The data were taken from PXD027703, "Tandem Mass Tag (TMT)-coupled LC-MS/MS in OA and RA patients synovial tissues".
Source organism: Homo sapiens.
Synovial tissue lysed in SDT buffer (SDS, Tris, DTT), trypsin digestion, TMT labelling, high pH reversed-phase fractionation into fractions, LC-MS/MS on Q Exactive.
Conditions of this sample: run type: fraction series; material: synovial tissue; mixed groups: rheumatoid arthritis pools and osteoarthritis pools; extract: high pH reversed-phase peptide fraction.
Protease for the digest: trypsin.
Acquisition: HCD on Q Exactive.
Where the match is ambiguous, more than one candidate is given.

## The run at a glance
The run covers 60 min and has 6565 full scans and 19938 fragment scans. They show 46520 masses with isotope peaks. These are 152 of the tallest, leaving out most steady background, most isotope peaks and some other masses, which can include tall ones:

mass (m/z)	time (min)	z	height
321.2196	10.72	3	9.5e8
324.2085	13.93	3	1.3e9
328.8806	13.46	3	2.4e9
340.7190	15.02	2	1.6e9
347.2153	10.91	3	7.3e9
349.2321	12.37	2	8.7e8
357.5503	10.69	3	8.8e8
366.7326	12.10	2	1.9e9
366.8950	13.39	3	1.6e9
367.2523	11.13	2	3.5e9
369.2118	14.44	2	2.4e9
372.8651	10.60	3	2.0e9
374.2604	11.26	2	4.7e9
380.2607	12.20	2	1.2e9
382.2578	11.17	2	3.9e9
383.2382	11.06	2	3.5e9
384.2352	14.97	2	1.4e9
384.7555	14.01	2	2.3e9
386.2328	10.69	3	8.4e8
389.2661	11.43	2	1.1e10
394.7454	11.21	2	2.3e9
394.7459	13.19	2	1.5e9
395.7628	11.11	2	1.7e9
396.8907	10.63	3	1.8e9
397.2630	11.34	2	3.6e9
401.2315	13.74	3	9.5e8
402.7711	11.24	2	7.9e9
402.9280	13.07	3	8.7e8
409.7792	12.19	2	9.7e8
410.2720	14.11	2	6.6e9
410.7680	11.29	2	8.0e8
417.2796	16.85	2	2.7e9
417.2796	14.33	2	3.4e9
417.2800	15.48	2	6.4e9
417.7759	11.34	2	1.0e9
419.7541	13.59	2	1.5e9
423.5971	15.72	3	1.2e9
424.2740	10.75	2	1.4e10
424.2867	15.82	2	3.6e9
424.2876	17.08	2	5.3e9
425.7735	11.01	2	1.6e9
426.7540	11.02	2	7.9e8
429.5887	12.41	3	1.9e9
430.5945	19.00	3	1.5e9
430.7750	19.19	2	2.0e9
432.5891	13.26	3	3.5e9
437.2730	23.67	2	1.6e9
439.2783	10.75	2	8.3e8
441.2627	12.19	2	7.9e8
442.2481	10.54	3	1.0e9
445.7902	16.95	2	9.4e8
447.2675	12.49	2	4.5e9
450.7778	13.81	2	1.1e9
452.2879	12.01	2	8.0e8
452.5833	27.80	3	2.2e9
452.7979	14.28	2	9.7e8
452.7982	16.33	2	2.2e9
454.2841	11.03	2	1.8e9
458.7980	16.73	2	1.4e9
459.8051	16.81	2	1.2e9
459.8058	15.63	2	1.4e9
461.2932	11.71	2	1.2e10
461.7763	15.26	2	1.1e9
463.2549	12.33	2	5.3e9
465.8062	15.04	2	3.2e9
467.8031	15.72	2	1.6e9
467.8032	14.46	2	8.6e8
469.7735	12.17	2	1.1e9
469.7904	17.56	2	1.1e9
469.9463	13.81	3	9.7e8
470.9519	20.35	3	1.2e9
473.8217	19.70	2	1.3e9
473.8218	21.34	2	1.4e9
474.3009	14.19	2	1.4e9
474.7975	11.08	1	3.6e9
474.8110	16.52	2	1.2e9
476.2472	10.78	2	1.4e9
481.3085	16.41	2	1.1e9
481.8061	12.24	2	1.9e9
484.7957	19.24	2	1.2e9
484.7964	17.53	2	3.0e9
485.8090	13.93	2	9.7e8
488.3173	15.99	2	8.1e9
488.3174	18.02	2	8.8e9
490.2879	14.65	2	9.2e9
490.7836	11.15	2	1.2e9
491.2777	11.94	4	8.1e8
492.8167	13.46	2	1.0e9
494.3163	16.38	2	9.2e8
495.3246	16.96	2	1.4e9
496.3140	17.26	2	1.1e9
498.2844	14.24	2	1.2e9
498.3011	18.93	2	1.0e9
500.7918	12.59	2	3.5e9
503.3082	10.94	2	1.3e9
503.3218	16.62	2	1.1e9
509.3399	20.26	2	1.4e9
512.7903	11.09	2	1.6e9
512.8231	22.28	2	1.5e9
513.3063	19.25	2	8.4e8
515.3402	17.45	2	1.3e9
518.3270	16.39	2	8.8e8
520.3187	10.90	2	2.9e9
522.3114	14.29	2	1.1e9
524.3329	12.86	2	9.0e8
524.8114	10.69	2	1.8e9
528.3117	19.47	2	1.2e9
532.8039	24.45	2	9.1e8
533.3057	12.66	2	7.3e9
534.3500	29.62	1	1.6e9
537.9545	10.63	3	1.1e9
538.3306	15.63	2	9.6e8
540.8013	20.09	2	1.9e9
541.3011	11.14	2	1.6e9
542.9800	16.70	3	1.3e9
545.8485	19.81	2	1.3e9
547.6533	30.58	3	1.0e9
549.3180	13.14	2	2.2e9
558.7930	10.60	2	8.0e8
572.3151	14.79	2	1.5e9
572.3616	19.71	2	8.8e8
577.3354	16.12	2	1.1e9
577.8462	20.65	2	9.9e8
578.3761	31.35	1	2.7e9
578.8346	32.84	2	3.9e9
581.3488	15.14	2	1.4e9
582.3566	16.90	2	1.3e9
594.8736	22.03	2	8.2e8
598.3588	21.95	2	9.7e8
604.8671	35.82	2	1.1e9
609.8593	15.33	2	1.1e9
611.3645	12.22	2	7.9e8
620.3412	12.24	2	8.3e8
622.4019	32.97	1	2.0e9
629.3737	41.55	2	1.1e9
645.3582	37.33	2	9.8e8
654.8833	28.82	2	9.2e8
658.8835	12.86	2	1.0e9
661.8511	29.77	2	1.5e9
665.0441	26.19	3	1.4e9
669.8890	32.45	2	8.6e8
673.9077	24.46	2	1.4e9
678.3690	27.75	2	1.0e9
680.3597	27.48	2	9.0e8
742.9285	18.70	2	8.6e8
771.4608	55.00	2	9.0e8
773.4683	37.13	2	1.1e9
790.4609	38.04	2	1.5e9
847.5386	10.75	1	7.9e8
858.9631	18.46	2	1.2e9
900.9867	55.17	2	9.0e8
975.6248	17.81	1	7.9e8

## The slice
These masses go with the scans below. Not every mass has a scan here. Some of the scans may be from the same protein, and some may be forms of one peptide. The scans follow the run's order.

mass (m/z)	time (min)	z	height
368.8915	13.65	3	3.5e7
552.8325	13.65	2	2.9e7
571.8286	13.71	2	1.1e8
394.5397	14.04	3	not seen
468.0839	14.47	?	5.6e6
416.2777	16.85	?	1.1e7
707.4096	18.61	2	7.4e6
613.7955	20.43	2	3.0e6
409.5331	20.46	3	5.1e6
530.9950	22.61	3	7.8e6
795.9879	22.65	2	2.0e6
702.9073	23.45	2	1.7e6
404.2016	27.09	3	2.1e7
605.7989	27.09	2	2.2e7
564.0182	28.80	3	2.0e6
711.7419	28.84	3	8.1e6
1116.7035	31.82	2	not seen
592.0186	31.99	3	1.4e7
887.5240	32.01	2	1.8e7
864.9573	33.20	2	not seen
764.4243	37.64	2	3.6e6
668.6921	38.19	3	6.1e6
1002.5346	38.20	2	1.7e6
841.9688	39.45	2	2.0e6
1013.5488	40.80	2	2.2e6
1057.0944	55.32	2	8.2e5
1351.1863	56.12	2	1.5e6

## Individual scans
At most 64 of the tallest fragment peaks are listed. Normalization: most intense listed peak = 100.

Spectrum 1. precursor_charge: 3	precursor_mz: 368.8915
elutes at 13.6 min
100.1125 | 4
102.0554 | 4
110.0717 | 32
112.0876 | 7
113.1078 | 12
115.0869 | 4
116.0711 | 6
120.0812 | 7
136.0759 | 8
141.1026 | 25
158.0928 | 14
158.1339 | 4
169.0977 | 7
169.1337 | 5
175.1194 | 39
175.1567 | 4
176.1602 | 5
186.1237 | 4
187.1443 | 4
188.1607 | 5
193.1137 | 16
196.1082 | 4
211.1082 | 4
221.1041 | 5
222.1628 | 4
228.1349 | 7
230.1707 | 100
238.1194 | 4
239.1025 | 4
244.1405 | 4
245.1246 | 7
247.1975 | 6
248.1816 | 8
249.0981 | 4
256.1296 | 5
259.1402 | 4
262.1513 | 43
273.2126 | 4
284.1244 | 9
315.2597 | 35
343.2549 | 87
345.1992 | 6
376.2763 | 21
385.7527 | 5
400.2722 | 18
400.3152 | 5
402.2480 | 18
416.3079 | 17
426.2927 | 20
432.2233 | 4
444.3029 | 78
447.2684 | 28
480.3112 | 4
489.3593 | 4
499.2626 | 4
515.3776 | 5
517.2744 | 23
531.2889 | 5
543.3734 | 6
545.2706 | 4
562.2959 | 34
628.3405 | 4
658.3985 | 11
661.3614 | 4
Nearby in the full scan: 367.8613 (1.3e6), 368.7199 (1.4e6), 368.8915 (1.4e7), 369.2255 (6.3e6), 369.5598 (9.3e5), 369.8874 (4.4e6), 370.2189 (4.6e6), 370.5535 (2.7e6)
Ion assignments:
112.0876 → R-NH3 immonium
158.0928 → y1-NH3
175.1194 → y1
230.1707 → tag ion
244.1405 → y2-H2O
245.1246 → y2-NH3
262.1513 → y2
315.2597 → a1
343.2549 → b1
416.3079 → a2
426.2927 → b2-H2O
444.3029 → b2
515.3776 → a3
543.3734 → b3
545.2706 → y5-NH3
562.2959 → y5
661.3614 → y6
Interpretation: (+229.16)-ITVNSVSR - fairly confident, 95%
Protein: Fc receptor-like protein 3 (FCRL3, Q96P31)

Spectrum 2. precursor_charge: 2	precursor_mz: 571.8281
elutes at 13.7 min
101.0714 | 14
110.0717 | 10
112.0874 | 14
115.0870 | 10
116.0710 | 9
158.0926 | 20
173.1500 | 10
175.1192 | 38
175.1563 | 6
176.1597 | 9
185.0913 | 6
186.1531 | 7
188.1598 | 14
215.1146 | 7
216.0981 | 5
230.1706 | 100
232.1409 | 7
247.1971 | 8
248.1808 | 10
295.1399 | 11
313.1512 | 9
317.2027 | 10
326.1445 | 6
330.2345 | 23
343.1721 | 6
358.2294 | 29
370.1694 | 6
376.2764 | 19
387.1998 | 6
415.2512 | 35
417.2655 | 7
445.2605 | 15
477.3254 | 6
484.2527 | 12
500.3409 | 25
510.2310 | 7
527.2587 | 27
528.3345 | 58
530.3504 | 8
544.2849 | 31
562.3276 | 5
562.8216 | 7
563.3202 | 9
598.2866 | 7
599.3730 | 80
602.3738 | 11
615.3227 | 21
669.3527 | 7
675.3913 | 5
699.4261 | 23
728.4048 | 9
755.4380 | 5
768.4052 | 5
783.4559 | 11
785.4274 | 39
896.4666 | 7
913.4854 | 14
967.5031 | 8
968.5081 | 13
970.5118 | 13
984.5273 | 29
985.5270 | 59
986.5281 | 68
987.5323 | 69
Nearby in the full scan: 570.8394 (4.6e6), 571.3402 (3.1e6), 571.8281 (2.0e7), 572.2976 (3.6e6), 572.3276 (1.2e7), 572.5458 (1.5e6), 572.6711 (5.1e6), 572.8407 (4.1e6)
Ion assignments:
101.0714 → Q immonium
112.0874 → R-NH3 immonium
158.0926 → y1-NH3
175.1192 → y1
185.0913 → SP internal
215.1146 → y2-NH3
216.0981 → QS internal
230.1706 → tag ion
232.1409 → y2
295.1399 → QSP-H2O internal
313.1512 → QSP internal
330.2345 → a1
358.2294 → b1
415.2512 → b2
500.3409 → a3
527.2587 → y5-NH3
528.3345 → b3
544.2849 → y5
562.8216 → p-H2O^2
563.3202 → p-NH3^2
599.3730 → b4
615.3227 → y6
728.4048 → y7
768.4052 → y8-NH3
785.4274 → y8
Interpretation: (+229.16)-QGLAQSPGR - tentative, 40% or (+229.16)-QLGAQSPGR - doubtful, 35% or something else - doubtful, 25%

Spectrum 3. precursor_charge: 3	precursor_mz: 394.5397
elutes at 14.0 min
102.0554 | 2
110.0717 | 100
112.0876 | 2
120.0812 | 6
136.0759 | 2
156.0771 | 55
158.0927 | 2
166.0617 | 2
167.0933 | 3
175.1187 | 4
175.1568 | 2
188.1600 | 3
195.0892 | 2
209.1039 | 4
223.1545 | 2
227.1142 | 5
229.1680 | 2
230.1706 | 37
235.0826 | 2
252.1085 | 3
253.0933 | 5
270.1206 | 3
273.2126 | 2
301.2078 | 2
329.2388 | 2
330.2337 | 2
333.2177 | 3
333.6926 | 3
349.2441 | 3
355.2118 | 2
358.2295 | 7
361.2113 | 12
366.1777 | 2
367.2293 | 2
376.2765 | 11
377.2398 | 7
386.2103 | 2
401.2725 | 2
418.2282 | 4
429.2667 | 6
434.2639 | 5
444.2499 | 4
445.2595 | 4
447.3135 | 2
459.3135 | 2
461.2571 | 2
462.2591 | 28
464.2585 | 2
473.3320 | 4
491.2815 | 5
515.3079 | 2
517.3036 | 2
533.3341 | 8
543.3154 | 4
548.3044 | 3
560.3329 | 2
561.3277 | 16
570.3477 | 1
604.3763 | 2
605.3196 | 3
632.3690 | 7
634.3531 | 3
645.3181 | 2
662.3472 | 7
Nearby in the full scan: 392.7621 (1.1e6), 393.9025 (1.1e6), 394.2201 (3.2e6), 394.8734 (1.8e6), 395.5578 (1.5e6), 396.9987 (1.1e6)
Ion assignments:
110.0717 → H immonium
120.0812 → F immonium
156.0771 → y1
167.0933 → GH-CO internal
195.0892 → GH internal
230.1706 → tag ion
252.1085 → y2-H2O
253.0933 → y2-NH3
270.1206 → y2
349.2441 → a1
366.1777 → y3-NH3
377.2398 → b1
491.2815 → b2
548.3044 → b3
605.3196 → b4
634.3531 → a5
645.3181 → b5-NH3
662.3472 → b5
Interpretation: (+229.16)-FNGGGHINH - confident, 99%
Protein: Superoxide dismutase [Mn], mitochondrial (SOD2, P04179)

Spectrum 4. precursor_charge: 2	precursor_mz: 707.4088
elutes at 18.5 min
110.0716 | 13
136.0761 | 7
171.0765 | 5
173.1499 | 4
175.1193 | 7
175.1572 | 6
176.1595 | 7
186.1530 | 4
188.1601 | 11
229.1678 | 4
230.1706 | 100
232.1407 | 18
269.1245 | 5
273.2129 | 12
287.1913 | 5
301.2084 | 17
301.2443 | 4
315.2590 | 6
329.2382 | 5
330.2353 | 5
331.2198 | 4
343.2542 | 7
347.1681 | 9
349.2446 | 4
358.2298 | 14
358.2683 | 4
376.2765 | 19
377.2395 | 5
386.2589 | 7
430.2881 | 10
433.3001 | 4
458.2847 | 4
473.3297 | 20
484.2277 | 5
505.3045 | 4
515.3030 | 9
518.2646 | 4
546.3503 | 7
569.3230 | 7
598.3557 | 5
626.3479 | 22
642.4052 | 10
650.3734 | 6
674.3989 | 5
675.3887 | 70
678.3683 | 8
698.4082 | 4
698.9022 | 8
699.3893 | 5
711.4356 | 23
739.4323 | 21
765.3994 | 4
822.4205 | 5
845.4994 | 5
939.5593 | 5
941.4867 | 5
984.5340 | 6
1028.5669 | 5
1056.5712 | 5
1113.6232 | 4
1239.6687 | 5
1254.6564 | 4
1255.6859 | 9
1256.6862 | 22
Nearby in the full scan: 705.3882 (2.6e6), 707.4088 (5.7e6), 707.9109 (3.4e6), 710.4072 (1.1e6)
Ion assignments:
230.1706 → tag ion
315.2590 → a1
343.2542 → b1
358.2683 → y1-H2O
376.2765 → y1
430.2881 → b2
473.3297 → y2
698.4082 → b5
698.9022 → p-NH3^2
699.3893 → y5-NH3
941.4867 → b8
984.5340 → y8
Interpretation: (+229.16)-LSPNGGGEPK(+229.16) - leaning, 70% or something else - doubtful, 30%
Protein: Superoxide dismutase [Mn], mitochondrial (SOD2, P04179), if the peptide is right

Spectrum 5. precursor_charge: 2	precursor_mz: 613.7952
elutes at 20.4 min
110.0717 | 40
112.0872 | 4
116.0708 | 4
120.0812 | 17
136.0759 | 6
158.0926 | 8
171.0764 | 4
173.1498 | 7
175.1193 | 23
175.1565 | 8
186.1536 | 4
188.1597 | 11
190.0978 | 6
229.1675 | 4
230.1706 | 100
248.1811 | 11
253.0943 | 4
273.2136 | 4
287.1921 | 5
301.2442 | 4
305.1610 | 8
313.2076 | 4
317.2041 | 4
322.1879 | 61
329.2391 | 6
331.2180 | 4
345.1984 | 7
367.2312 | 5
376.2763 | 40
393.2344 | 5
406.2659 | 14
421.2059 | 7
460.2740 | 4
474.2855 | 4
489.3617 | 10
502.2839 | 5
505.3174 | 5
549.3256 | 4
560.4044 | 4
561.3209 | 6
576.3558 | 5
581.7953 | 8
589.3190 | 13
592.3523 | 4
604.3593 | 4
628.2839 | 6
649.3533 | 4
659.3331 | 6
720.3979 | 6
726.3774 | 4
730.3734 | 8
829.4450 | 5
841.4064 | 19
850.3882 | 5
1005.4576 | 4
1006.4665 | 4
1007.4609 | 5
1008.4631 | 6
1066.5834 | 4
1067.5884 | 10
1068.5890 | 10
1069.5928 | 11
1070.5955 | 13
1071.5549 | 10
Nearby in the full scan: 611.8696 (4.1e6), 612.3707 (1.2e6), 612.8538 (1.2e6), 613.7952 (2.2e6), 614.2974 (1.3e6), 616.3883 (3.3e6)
Ion assignments:
110.0717 → H immonium
112.0872 → R-NH3 immonium
120.0812 → F immonium
158.0926 → y1-NH3
175.1193 → y1
230.1706 → tag ion
305.1610 → y2-NH3
322.1879 → y2
460.2740 → b2-CH4SO
581.7953 → p-CH4SO^2
589.3190 → b3-CH4SO
726.3774 → b4-CH4SO
841.4064 → b5-CH4SO
850.3882 → y6
Interpretation: (+229.16)-M(+15.99)FEHDFR - fairly confident, 95%
Protein: Versican core protein (VCAN, P13611)

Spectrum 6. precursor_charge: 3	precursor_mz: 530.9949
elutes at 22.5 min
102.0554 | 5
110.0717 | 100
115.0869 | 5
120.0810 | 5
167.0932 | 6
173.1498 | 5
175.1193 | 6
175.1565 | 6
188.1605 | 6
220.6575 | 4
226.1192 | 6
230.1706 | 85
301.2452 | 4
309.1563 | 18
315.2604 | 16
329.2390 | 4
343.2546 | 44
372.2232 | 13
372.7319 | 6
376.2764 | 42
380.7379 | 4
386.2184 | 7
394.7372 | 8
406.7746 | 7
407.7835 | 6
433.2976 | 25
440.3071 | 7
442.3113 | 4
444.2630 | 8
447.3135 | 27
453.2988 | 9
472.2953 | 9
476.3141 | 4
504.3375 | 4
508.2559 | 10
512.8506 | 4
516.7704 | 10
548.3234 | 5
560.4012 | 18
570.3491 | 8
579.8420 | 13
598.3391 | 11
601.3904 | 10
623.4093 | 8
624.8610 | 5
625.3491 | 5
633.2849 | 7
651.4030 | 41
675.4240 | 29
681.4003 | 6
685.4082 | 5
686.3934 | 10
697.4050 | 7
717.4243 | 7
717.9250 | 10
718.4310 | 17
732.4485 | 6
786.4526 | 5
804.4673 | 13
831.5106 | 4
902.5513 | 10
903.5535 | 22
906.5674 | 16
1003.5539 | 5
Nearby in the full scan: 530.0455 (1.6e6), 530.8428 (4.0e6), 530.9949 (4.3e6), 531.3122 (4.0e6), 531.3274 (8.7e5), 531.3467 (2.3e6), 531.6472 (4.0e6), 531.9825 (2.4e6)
Ion assignments:
102.0554 → E immonium
230.1706 → tag ion
315.2604 → a1
343.2546 → b1
376.2764 → y1
433.2976 → y2
453.2988 → y4^2
472.2953 → b2
548.3234 → y3
579.8420 → b6^2
624.8610 → y7^2
686.3934 → b4
Interpretation: (+229.16)-IEVDK(+229.16)N(+0.98)GK(+229.16) - confident, 99%
Protein: Versican core protein (VCAN, P13611)

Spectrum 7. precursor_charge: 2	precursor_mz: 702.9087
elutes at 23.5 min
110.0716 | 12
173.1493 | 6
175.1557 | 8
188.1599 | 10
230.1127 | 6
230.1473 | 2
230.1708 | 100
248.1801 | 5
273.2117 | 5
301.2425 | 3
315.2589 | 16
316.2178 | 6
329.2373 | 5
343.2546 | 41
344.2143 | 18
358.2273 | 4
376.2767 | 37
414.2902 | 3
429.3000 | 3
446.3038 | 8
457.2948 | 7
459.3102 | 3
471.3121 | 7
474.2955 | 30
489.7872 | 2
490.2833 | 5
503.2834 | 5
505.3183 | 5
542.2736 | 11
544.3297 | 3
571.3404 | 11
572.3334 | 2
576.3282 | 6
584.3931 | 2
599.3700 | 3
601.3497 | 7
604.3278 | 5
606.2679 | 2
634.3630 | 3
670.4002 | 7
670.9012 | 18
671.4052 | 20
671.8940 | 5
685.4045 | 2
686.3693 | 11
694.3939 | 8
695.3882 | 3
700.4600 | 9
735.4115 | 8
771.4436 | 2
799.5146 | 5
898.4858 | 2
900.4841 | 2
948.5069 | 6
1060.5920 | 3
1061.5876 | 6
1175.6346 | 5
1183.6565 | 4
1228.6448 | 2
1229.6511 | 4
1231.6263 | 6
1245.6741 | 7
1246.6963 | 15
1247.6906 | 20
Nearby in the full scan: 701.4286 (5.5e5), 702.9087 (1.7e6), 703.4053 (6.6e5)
Ion assignments:
230.1708 → tag ion
316.2178 → a1
344.2143 → b1
376.2767 → y1
429.3000 → a2
457.2948 → b2
505.3183 → y2
571.3404 → b3
634.3630 → y3
670.4002 → b4
694.3939 → p-NH3^2
735.4115 → y4
771.4436 → b5
900.4841 → b6
948.5069 → y6
1061.5876 → y7
Interpretation: (+229.16)-NLNVTEEK(+229.16) - confident, 99%
Protein: Superoxide dismutase [Mn], mitochondrial (SOD2, P04179)

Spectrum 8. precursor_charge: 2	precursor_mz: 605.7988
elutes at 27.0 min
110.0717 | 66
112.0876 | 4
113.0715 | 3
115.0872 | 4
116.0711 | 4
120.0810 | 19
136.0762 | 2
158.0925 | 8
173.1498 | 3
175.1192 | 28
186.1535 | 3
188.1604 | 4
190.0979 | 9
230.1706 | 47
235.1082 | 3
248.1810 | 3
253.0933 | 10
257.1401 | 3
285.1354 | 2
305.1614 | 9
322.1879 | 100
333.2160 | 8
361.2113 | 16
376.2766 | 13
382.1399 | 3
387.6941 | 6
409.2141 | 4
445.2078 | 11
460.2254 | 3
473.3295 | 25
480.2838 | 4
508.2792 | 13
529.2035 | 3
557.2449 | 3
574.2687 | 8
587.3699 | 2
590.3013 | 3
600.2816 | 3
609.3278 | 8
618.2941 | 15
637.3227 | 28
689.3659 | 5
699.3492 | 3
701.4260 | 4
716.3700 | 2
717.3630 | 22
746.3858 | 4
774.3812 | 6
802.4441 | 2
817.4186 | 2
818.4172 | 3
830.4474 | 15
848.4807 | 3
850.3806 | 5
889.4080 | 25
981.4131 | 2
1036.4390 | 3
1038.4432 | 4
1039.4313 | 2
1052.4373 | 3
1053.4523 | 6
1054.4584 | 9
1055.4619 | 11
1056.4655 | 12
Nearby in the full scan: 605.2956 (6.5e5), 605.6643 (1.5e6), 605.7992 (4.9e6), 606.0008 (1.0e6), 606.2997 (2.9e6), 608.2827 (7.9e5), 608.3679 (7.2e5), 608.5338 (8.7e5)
Relative to scan 5, the neutral mass is about 15.99 Da lighter. The peaks in common include that scan's y1, y2 and y6.
Ion assignments:
110.0717 → H immonium
112.0876 → R-NH3 immonium
120.0810 → F immonium
158.0925 → y1-NH3
175.1192 → y1
230.1706 → tag ion
253.0933 → HD internal
305.1614 → y2-NH3
322.1879 → y2
333.2160 → a1
361.2113 → b1
387.6941 → b4^2
445.2078 → b5^2
480.2838 → a2
508.2792 → b2
529.2035 → FEHD internal
557.2449 → y4-NH3
574.2687 → y4
609.3278 → a3
637.3227 → b3
746.3858 → a4
774.3812 → b4
850.3806 → y6
889.4080 → b5
Interpretation: (+229.16)-MFEHDFR - confident, 99%
Protein: Versican core protein (VCAN, P13611)

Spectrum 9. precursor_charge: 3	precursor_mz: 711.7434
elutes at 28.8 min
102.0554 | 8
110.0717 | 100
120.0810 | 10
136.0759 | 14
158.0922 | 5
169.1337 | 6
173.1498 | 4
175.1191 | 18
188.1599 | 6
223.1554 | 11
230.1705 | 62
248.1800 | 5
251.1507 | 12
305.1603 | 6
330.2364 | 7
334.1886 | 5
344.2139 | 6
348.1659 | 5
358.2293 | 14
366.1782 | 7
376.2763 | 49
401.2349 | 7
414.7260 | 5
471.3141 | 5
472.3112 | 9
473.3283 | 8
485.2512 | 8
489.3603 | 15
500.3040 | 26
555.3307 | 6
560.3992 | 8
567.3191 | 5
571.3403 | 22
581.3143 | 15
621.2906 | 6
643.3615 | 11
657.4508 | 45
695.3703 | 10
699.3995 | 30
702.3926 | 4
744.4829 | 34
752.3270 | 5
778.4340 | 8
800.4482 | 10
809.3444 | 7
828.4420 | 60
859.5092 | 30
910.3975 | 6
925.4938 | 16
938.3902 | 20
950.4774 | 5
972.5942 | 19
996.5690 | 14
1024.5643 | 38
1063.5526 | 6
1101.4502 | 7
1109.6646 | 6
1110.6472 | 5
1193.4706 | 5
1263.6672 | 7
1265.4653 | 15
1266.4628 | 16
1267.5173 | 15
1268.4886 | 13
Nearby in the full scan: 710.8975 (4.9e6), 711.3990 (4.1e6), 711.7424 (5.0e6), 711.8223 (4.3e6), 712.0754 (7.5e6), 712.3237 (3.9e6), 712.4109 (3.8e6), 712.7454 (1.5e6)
Ion assignments:
102.0554 → E immonium
110.0717 → H immonium
223.1554 → HL-CO internal
230.1705 → tag ion
251.1507 → HL internal
334.1886 → PVH internal
344.2139 → b1
366.1782 → HLD internal
376.2763 → y1
401.2349 → b2
472.3112 → a3
489.3603 → y2
500.3040 → b3
555.3307 → y8^2
560.3992 → y3
571.3403 → b4
581.3143 → b9^2
657.4508 → y4
695.3703 → b11^2
699.3995 → b5
744.4829 → y5
800.4482 → a6
828.4420 → b6
859.5092 → y6
925.4938 → b7
972.5942 → y7
996.5690 → a8
1024.5643 → b8
Interpretation: (+229.16)-NGVAQEPVHLDSPAIK(+229.16) - confident, 99%
Protein: Alpha-1B-glycoprotein (A1BG, P04217)

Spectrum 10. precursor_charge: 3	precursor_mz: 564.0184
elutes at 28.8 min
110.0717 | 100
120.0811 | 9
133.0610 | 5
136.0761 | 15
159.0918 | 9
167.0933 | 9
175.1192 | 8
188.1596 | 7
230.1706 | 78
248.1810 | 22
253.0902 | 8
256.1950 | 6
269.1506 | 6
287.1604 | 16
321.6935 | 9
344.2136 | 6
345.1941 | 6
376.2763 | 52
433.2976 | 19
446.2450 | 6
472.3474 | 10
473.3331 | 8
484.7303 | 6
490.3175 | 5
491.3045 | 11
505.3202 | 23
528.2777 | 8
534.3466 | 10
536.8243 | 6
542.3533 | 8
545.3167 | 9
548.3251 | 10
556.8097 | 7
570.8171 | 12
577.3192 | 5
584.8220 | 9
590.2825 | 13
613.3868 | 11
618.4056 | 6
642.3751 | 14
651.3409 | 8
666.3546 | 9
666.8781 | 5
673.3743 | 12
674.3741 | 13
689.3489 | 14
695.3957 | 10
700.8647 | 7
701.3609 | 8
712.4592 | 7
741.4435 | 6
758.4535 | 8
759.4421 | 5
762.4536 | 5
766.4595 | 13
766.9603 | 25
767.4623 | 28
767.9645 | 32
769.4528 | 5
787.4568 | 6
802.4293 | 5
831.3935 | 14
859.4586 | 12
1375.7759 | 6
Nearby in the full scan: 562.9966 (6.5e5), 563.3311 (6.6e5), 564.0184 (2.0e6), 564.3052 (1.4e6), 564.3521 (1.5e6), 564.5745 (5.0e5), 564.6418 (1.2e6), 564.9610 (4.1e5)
Ion assignments:
230.1706 → tag ion
344.2136 → b1
376.2763 → y1
505.3202 → y2
536.8243 → b5^2
618.4056 → y3
859.4586 → y5-NH3
Interpretation: (+229.16)-NLK(+229.16)EEIEK(+229.16) - tentative, 45% or (+229.16)-NIEK(+229.16)EIEK(+229.16) - tentative, 40%
Protein: Serine/threonine-protein kinase MRCK alpha (CDC42BPA, Q5VT25), if the peptide is right

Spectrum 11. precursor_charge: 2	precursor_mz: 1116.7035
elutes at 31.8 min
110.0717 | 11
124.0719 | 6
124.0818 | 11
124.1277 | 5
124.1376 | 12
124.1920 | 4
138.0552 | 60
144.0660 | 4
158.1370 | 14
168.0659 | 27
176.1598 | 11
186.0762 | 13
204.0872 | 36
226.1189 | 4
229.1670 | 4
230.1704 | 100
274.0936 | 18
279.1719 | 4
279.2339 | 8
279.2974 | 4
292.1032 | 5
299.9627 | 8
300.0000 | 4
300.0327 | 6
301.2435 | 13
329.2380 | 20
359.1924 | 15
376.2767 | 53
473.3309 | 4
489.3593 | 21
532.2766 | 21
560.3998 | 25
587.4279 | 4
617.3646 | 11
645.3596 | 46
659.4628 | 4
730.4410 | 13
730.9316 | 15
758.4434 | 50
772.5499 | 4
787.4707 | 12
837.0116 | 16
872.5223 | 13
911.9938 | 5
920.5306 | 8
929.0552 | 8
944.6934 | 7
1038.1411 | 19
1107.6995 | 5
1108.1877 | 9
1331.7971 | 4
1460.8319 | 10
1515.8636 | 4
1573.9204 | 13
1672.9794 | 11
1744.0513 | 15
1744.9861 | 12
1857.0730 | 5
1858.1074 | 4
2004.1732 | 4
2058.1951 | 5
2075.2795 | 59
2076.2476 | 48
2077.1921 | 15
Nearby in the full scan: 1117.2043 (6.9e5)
Ion assignments:
230.1704 → tag ion
376.2767 → y1
489.3593 → y2
560.3998 → y3
587.4279 → b1
659.4628 → y4
730.9316 → b6^2
772.5499 → y5
787.4707 → b7^2
837.0116 → b8^2
872.5223 → b9^2
929.0552 → b10^2
944.6934 → b2
1107.6995 → p-H2O^2
1108.1877 → p-NH3^2
1331.7971 → b5
1460.8319 → b6
1573.9204 → b7
1672.9794 → b8
1744.0513 → b9
Interpretation: (+229.16)-K(+229.16)K(+229.16)EEEELVALK(+229.16) - confident, 99%
Protein: Troponin T, fast skeletal muscle (TNNT3, P45378) (or a close relative)

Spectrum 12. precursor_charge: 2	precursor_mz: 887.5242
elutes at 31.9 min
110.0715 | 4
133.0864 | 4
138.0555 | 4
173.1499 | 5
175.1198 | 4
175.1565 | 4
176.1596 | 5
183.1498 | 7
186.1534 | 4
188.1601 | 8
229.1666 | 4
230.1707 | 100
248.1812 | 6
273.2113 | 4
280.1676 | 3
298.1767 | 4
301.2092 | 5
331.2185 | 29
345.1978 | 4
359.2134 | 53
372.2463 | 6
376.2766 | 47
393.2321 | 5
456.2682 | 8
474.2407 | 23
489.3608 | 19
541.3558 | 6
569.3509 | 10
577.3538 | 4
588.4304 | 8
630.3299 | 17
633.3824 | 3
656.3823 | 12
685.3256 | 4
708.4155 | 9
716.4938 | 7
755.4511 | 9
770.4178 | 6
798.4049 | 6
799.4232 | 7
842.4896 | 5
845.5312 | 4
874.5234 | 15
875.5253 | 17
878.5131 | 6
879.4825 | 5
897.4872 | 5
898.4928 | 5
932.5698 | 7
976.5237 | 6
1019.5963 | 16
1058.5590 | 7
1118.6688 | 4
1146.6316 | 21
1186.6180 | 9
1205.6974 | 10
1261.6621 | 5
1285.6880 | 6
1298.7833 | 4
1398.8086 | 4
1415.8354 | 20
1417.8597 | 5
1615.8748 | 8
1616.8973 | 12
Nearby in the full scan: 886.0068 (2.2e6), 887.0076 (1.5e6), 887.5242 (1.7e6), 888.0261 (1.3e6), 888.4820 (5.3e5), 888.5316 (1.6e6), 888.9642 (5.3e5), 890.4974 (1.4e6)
Ion assignments:
230.1707 → tag ion
280.1676 → PIS-H2O internal
298.1767 → PIS internal
331.2185 → a1
359.2134 → b1
376.2766 → y1
456.2682 → b2
489.3608 → y2
541.3558 → a3
569.3509 → b3
588.4304 → y3
656.3823 → b4
708.4155 → y11^2
716.4938 → y4
755.4511 → b5
842.4896 → b6
845.5312 → y5
878.5131 → p-H2O^2
932.5698 → y6
1019.5963 → y7
1058.5590 → b8
1118.6688 → y8
1186.6180 → b9
1205.6974 → y9
1285.6880 → b10
1398.8086 → y11-NH3
1415.8354 → y11
Interpretation: (+229.16)-EPISVSSEQVLK(+229.16) - confident, 99%
Protein: Carbonic anhydrase 2 (CA2, P00918)

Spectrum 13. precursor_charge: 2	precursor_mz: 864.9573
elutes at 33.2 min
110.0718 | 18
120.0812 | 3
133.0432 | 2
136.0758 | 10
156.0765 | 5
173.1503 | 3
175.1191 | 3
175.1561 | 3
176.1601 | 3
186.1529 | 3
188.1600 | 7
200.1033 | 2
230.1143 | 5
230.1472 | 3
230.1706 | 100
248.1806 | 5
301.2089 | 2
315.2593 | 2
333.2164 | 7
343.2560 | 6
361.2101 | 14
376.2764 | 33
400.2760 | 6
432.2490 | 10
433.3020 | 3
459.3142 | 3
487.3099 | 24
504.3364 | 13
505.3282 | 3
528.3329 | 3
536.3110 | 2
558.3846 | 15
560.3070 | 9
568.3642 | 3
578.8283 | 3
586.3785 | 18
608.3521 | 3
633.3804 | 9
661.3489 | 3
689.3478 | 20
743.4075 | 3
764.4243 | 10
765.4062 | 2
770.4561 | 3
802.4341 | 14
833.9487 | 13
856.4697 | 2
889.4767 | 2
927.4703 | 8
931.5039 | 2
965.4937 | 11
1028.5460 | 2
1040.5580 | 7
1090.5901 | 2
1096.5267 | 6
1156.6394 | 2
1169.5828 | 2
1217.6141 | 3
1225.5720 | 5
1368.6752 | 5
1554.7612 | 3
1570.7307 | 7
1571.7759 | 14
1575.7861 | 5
Ion assignments:
136.0758 → Y immonium
200.1033 → AQ internal
230.1706 → tag ion
333.2164 → a1
361.2101 → b1
376.2764 → y1
432.2490 → b2
487.3099 → y2-NH3
504.3364 → y2
560.3070 → b3
633.3804 → y3
689.3478 → b4
764.4243 → y4
802.4341 → b5
927.4703 → y5
965.4937 → b6
1040.5580 → y6
1096.5267 → b7
1225.5720 → b8
Interpretation: (+229.16)-MAQELYMEQK(+229.16) - confident, 99%
Protein: Eukaryotic translation initiation factor 3 subunit B (EIF3B, P55884)

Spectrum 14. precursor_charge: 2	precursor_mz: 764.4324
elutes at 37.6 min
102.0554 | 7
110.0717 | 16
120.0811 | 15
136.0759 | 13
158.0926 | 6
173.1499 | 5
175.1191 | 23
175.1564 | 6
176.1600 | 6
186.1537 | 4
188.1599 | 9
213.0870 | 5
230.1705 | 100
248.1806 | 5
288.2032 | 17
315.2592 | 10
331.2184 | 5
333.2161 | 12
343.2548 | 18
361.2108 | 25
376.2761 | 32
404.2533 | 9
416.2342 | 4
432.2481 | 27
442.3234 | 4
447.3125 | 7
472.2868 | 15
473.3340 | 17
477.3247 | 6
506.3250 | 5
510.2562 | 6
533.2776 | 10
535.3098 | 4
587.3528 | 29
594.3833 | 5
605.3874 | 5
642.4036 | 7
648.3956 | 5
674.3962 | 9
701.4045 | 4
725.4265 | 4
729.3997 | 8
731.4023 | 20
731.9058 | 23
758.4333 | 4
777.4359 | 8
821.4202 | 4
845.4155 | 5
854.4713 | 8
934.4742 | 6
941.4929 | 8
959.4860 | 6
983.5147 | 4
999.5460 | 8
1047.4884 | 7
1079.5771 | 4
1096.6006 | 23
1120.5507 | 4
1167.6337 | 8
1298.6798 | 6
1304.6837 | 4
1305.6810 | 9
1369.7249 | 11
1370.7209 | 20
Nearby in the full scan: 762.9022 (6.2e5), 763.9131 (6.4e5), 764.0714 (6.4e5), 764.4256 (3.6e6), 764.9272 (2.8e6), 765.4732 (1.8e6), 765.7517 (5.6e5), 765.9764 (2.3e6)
Ion assignments:
102.0554 → E immonium
120.0811 → F immonium
230.1705 → tag ion
331.2184 → b1
376.2761 → y1
447.3125 → y2
594.3833 → y3
674.3962 → b4
854.4713 → y5
934.4742 → b6
983.5147 → y6
1079.5771 → y7-NH3
1096.6006 → y7
Interpretation: (+229.16)-TTLEMEFAK(+229.16) - confident, 99%
Protein: Rho GTPase-activating protein 45 (ARHGAP45, Q92619)

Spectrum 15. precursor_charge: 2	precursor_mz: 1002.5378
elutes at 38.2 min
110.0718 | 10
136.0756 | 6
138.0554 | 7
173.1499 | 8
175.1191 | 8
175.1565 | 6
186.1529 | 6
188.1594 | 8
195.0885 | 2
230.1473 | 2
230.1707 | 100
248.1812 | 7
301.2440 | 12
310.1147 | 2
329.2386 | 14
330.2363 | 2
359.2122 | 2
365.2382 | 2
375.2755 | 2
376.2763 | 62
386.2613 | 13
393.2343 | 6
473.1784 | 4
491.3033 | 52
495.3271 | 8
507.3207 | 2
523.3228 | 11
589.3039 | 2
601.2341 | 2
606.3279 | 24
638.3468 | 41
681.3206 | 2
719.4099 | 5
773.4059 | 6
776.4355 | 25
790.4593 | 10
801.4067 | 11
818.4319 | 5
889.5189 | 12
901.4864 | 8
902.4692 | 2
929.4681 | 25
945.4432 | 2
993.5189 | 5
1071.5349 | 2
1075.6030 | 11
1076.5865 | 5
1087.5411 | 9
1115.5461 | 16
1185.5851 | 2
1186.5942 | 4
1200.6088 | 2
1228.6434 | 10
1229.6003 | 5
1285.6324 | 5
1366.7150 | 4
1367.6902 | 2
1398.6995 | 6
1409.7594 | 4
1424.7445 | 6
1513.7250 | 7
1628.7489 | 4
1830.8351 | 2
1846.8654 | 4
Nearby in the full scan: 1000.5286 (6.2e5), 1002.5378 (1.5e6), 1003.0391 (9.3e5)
Ion assignments:
110.0718 → H immonium
136.0756 → Y immonium
195.0885 → GH internal
230.1707 → tag ion
301.2440 → a1
310.1147 → GHD internal
329.2386 → b1
376.2763 → y1
386.2613 → b2
473.1784 → GHDY internal
491.3033 → y2
495.3271 → a3
523.3228 → b3
589.3039 → y3-NH3
606.3279 → y3
638.3468 → b4
719.4099 → y4
776.4355 → y5
801.4067 → b5
889.5189 → y6
929.4681 → b6
993.5189 → p-H2O^2
1075.6030 → y7
1115.5461 → b7
1228.6434 → b8
1285.6324 → b9
1366.7150 → y9
Interpretation: (+229.16)-VGHDYQWIGLN(+0.98)DK(+229.16) - confident, 99%
Protein: Versican core protein (VCAN, P13611)

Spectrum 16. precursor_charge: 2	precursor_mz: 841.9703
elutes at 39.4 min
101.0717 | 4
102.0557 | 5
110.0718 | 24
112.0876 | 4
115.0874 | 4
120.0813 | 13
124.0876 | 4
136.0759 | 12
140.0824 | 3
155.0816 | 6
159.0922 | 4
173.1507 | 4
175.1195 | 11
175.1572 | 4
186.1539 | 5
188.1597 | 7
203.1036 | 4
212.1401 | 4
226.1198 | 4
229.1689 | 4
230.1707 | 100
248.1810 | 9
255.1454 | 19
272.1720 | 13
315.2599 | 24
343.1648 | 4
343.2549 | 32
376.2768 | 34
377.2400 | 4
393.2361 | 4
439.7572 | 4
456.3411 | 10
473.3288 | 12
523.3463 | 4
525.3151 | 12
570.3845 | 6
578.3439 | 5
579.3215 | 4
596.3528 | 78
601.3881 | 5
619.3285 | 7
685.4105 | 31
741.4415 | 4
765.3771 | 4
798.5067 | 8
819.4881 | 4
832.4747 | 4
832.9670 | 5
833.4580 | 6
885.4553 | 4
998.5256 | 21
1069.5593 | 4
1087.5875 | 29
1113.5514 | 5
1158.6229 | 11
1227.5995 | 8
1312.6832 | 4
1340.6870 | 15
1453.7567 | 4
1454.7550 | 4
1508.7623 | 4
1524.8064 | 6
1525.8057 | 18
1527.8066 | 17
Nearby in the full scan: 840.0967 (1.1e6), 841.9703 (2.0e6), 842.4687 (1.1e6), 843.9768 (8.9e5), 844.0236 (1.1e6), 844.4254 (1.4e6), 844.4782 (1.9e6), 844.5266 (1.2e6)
Ion assignments:
112.0876 → R-NH3 immonium
155.0816 → PG internal
175.1195 → y1
226.1198 → APG internal
230.1707 → tag ion
255.1454 → y2-NH3
272.1720 → y2
315.2599 → a1
343.1648 → LND internal
343.2549 → b1
456.3411 → b2
525.3151 → y5
570.3845 → b3
579.3215 → y6-NH3
596.3528 → y6
685.4105 → b4
832.9670 → p-H2O^2
833.4580 → p-NH3^2
998.5256 → y10
1087.5875 → b8
1113.5514 → y11
1158.6229 → b9
1227.5995 → y12
1340.6870 → y13
Interpretation: (+229.16)-ILNDLSSDAPGVPR - confident, 99%
Protein: Cyclic AMP-responsive element-binding protein 1 (CREB1, P16220)

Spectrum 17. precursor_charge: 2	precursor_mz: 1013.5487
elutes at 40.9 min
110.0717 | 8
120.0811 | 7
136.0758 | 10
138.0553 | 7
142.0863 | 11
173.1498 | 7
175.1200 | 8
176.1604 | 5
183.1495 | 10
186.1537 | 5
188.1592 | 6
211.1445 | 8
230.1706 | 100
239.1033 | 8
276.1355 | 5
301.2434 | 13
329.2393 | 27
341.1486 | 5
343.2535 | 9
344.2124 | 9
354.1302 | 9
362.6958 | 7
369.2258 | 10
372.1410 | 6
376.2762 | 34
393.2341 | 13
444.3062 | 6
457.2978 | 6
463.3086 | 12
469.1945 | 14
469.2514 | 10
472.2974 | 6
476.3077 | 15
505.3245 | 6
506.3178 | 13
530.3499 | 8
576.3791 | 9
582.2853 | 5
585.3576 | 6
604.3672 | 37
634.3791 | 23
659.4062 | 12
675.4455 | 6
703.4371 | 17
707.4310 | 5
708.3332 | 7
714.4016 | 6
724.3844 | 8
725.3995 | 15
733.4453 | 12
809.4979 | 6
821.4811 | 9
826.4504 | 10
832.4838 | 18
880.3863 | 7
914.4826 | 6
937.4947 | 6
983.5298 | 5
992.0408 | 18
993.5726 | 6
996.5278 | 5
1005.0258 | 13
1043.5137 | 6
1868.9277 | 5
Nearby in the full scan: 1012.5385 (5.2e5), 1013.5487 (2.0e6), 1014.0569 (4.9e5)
Ion assignments:
136.0758 → Y immonium
230.1706 → tag ion
376.2762 → y1
393.2341 → b1
505.3245 → y2
506.3178 → b2
634.3791 → b3
733.4453 → b4
Interpretation: (+229.16)-YLQVEC(+57.02)DRQVEK(+229.16) via the M+1 peak - leaning, 80% or something else - doubtful, 20%

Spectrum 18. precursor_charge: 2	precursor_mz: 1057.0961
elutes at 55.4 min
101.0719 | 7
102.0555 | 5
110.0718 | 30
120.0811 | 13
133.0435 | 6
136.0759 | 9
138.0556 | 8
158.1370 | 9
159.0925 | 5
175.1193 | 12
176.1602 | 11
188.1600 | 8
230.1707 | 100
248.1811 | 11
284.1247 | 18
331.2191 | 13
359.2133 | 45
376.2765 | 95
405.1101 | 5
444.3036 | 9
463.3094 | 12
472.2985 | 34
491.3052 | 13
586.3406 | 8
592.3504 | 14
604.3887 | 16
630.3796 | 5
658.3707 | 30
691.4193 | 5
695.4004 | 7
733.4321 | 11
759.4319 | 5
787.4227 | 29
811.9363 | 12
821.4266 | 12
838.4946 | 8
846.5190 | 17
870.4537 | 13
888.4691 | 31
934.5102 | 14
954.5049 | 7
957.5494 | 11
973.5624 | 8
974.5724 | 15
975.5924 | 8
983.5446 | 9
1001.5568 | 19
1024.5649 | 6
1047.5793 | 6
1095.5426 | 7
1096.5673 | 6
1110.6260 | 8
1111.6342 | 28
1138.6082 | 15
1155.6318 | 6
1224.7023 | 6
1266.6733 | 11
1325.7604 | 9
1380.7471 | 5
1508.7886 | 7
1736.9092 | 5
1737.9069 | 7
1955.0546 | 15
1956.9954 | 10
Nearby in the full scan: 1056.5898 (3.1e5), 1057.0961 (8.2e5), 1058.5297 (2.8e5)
Ion assignments:
101.0719 → Q immonium
102.0555 → E immonium
110.0718 → H immonium
159.0925 → W immonium
230.1707 → tag ion
331.2191 → a1
359.2133 → b1
376.2765 → y1
444.3036 → a2
472.2985 → b2
491.3052 → y2
604.3887 → y3
630.3796 → a3
658.3707 → b3
733.4321 → y4
787.4227 → b4
811.9363 → y11-H2O^2
846.5190 → y5
870.4537 → b5-H2O
888.4691 → b5
957.5494 → y6-NH3
973.5624 → a6
974.5724 → y6
983.5446 → b6-H2O
1001.5568 → b6
1047.5793 → p-H2O^2
1111.6342 → y7
1138.6082 → b7
1224.7023 → y8
1266.6733 → b8
1325.7604 → y9
1508.7886 → b10
1736.9092 → b12
1737.9069 → b12 M+1
Interpretation: (+229.16)-ELWETLHQLEIDK(+229.16) via the M+1 peak - confident, 99%
Protein: Troponin T, fast skeletal muscle (TNNT3, P45378)

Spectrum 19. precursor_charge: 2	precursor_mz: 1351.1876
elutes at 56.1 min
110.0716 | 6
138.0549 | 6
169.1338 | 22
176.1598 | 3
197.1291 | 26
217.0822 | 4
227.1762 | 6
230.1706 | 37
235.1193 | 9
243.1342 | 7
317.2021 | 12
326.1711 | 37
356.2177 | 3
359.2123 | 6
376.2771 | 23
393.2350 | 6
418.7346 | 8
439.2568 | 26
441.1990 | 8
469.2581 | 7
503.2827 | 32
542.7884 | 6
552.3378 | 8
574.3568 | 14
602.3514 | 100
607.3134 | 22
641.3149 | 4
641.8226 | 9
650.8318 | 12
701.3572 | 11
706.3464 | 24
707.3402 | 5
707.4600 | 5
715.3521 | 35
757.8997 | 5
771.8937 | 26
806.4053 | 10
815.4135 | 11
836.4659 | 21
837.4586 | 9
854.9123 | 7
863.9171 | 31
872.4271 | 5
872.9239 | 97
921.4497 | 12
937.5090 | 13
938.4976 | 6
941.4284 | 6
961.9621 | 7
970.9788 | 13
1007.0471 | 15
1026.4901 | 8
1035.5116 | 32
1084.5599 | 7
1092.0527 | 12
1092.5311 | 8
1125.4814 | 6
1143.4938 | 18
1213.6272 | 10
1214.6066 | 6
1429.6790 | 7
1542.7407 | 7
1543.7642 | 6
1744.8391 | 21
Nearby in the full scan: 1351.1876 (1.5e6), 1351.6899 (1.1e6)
Ion assignments:
110.0716 → H immonium
169.1338 → VP-CO internal
197.1291 → VP internal
217.0822 → y2-H2O
227.1762 → LL internal
230.1706 → tag ion
235.1193 → PH internal
243.1342 → EL internal
317.2021 → b1
326.1711 → PVE internal
356.2177 → ELL internal
439.2568 → PVEL internal
441.1990 → DPVE internal
503.2827 → b2
552.3378 → PVELL internal
574.3568 → a3
602.3514 → b3
771.8937 → b11^2
806.4053 → b12-H2O^2
815.4135 → b12^2
836.4659 → b5
863.9171 → b13-H2O^2
872.9239 → b13^2
921.4497 → b14^2
937.5090 → b6
961.9621 → b15-H2O^2
970.9788 → b15^2
1026.4901 → b16-H2O^2
1035.5116 → b16^2
1084.5599 → b7
1092.0527 → b17^2
1213.6272 → b8
1429.6790 → b10
1744.8391 → b13
Interpretation: (+229.16)-SWVPHTFESELSDPVELLVAES via the M+1 peak - confident, 99%
Protein: Alpha-1B-glycoprotein (A1BG, P04217)

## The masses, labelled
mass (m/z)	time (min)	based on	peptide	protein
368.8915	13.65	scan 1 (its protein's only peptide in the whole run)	(+229.16)-ITVNSVSR	FCRL3 (rests on one peptide)
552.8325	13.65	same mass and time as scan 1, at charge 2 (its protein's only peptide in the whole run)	(+229.16)-ITVNSVSR	FCRL3 (rests on one peptide)
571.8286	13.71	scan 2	(+229.16)-QGLAQSPGR (only a guess)	-
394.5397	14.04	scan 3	(+229.16)-FNGGGHINH	SOD2
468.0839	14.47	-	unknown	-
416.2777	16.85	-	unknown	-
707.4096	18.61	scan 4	(+229.16)-LSPNGGGEPK(+229.16) (uncertain)	SOD2, if the peptide is right
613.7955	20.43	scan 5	(+229.16)-M(+15.99)FEHDFR	VCAN
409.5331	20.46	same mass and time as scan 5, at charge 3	(+229.16)-M(+15.99)FEHDFR	VCAN
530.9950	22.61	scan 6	(+229.16)-IEVDK(+229.16)N(+0.98)GK(+229.16)	VCAN
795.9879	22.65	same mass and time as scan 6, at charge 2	(+229.16)-IEVDK(+229.16)N(+0.98)GK(+229.16)	VCAN
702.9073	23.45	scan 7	(+229.16)-NLNVTEEK(+229.16)	SOD2
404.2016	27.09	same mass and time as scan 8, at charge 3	(+229.16)-MFEHDFR	VCAN
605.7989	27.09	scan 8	(+229.16)-MFEHDFR	VCAN
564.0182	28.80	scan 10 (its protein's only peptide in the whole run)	(+229.16)-NLK(+229.16)EEIEK(+229.16) (only a guess)	CDC42BPA, if the peptide is right (rests on one peptide)
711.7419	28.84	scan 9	(+229.16)-NGVAQEPVHLDSPAIK(+229.16)	A1BG
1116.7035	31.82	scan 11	(+229.16)-K(+229.16)K(+229.16)EEEELVALK(+229.16)	TNNT3 (or a close relative)
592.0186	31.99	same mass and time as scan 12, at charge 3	(+229.16)-EPISVSSEQVLK(+229.16)	CA2
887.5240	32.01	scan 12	(+229.16)-EPISVSSEQVLK(+229.16)	CA2
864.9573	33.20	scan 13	(+229.16)-MAQELYMEQK(+229.16)	EIF3B
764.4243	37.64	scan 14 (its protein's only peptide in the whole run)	(+229.16)-TTLEMEFAK(+229.16)	ARHGAP45 (rests on one peptide)
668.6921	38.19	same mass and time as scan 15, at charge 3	(+229.16)-VGHDYQWIGLN(+0.98)DK(+229.16)	VCAN
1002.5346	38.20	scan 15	(+229.16)-VGHDYQWIGLN(+0.98)DK(+229.16)	VCAN
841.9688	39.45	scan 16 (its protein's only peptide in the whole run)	(+229.16)-ILNDLSSDAPGVPR	CREB1 (rests on one peptide)
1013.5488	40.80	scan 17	(+229.16)-YLQVEC(+57.02)DRQVEK(+229.16) via the M+1 peak (uncertain)	-
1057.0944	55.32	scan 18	(+229.16)-ELWETLHQLEIDK(+229.16) via the M+1 peak	TNNT3
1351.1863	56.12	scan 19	(+229.16)-SWVPHTFESELSDPVELLVAES via the M+1 peak	A1BG

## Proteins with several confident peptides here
- Scans 3 and 7: 2 peptides of Superoxide dismutase [Mn], mitochondrial (SOD2, P04179). These scans cover residues 61-68 and 90-98 of its 222 residues. Scan 4 may belong here too.
- Scans 5, 6, 8 and 15: 3 peptides of Versican core protein (VCAN, P13611). These scans cover residues 69-76 and 3219-3238 of its 3396 residues.
- Scans 9 and 19: 2 peptides of Alpha-1B-glycoprotein (A1BG, P04217). These scans cover residues 63-78 and 474-495 of its 495 residues.
- Scans 11 and 18: 2 peptides of Troponin T, fast skeletal muscle (TNNT3, P45378). These scans cover residues 94-104 and 213-225 of its 269 residues. 1 of the peptides could also come from a close relative.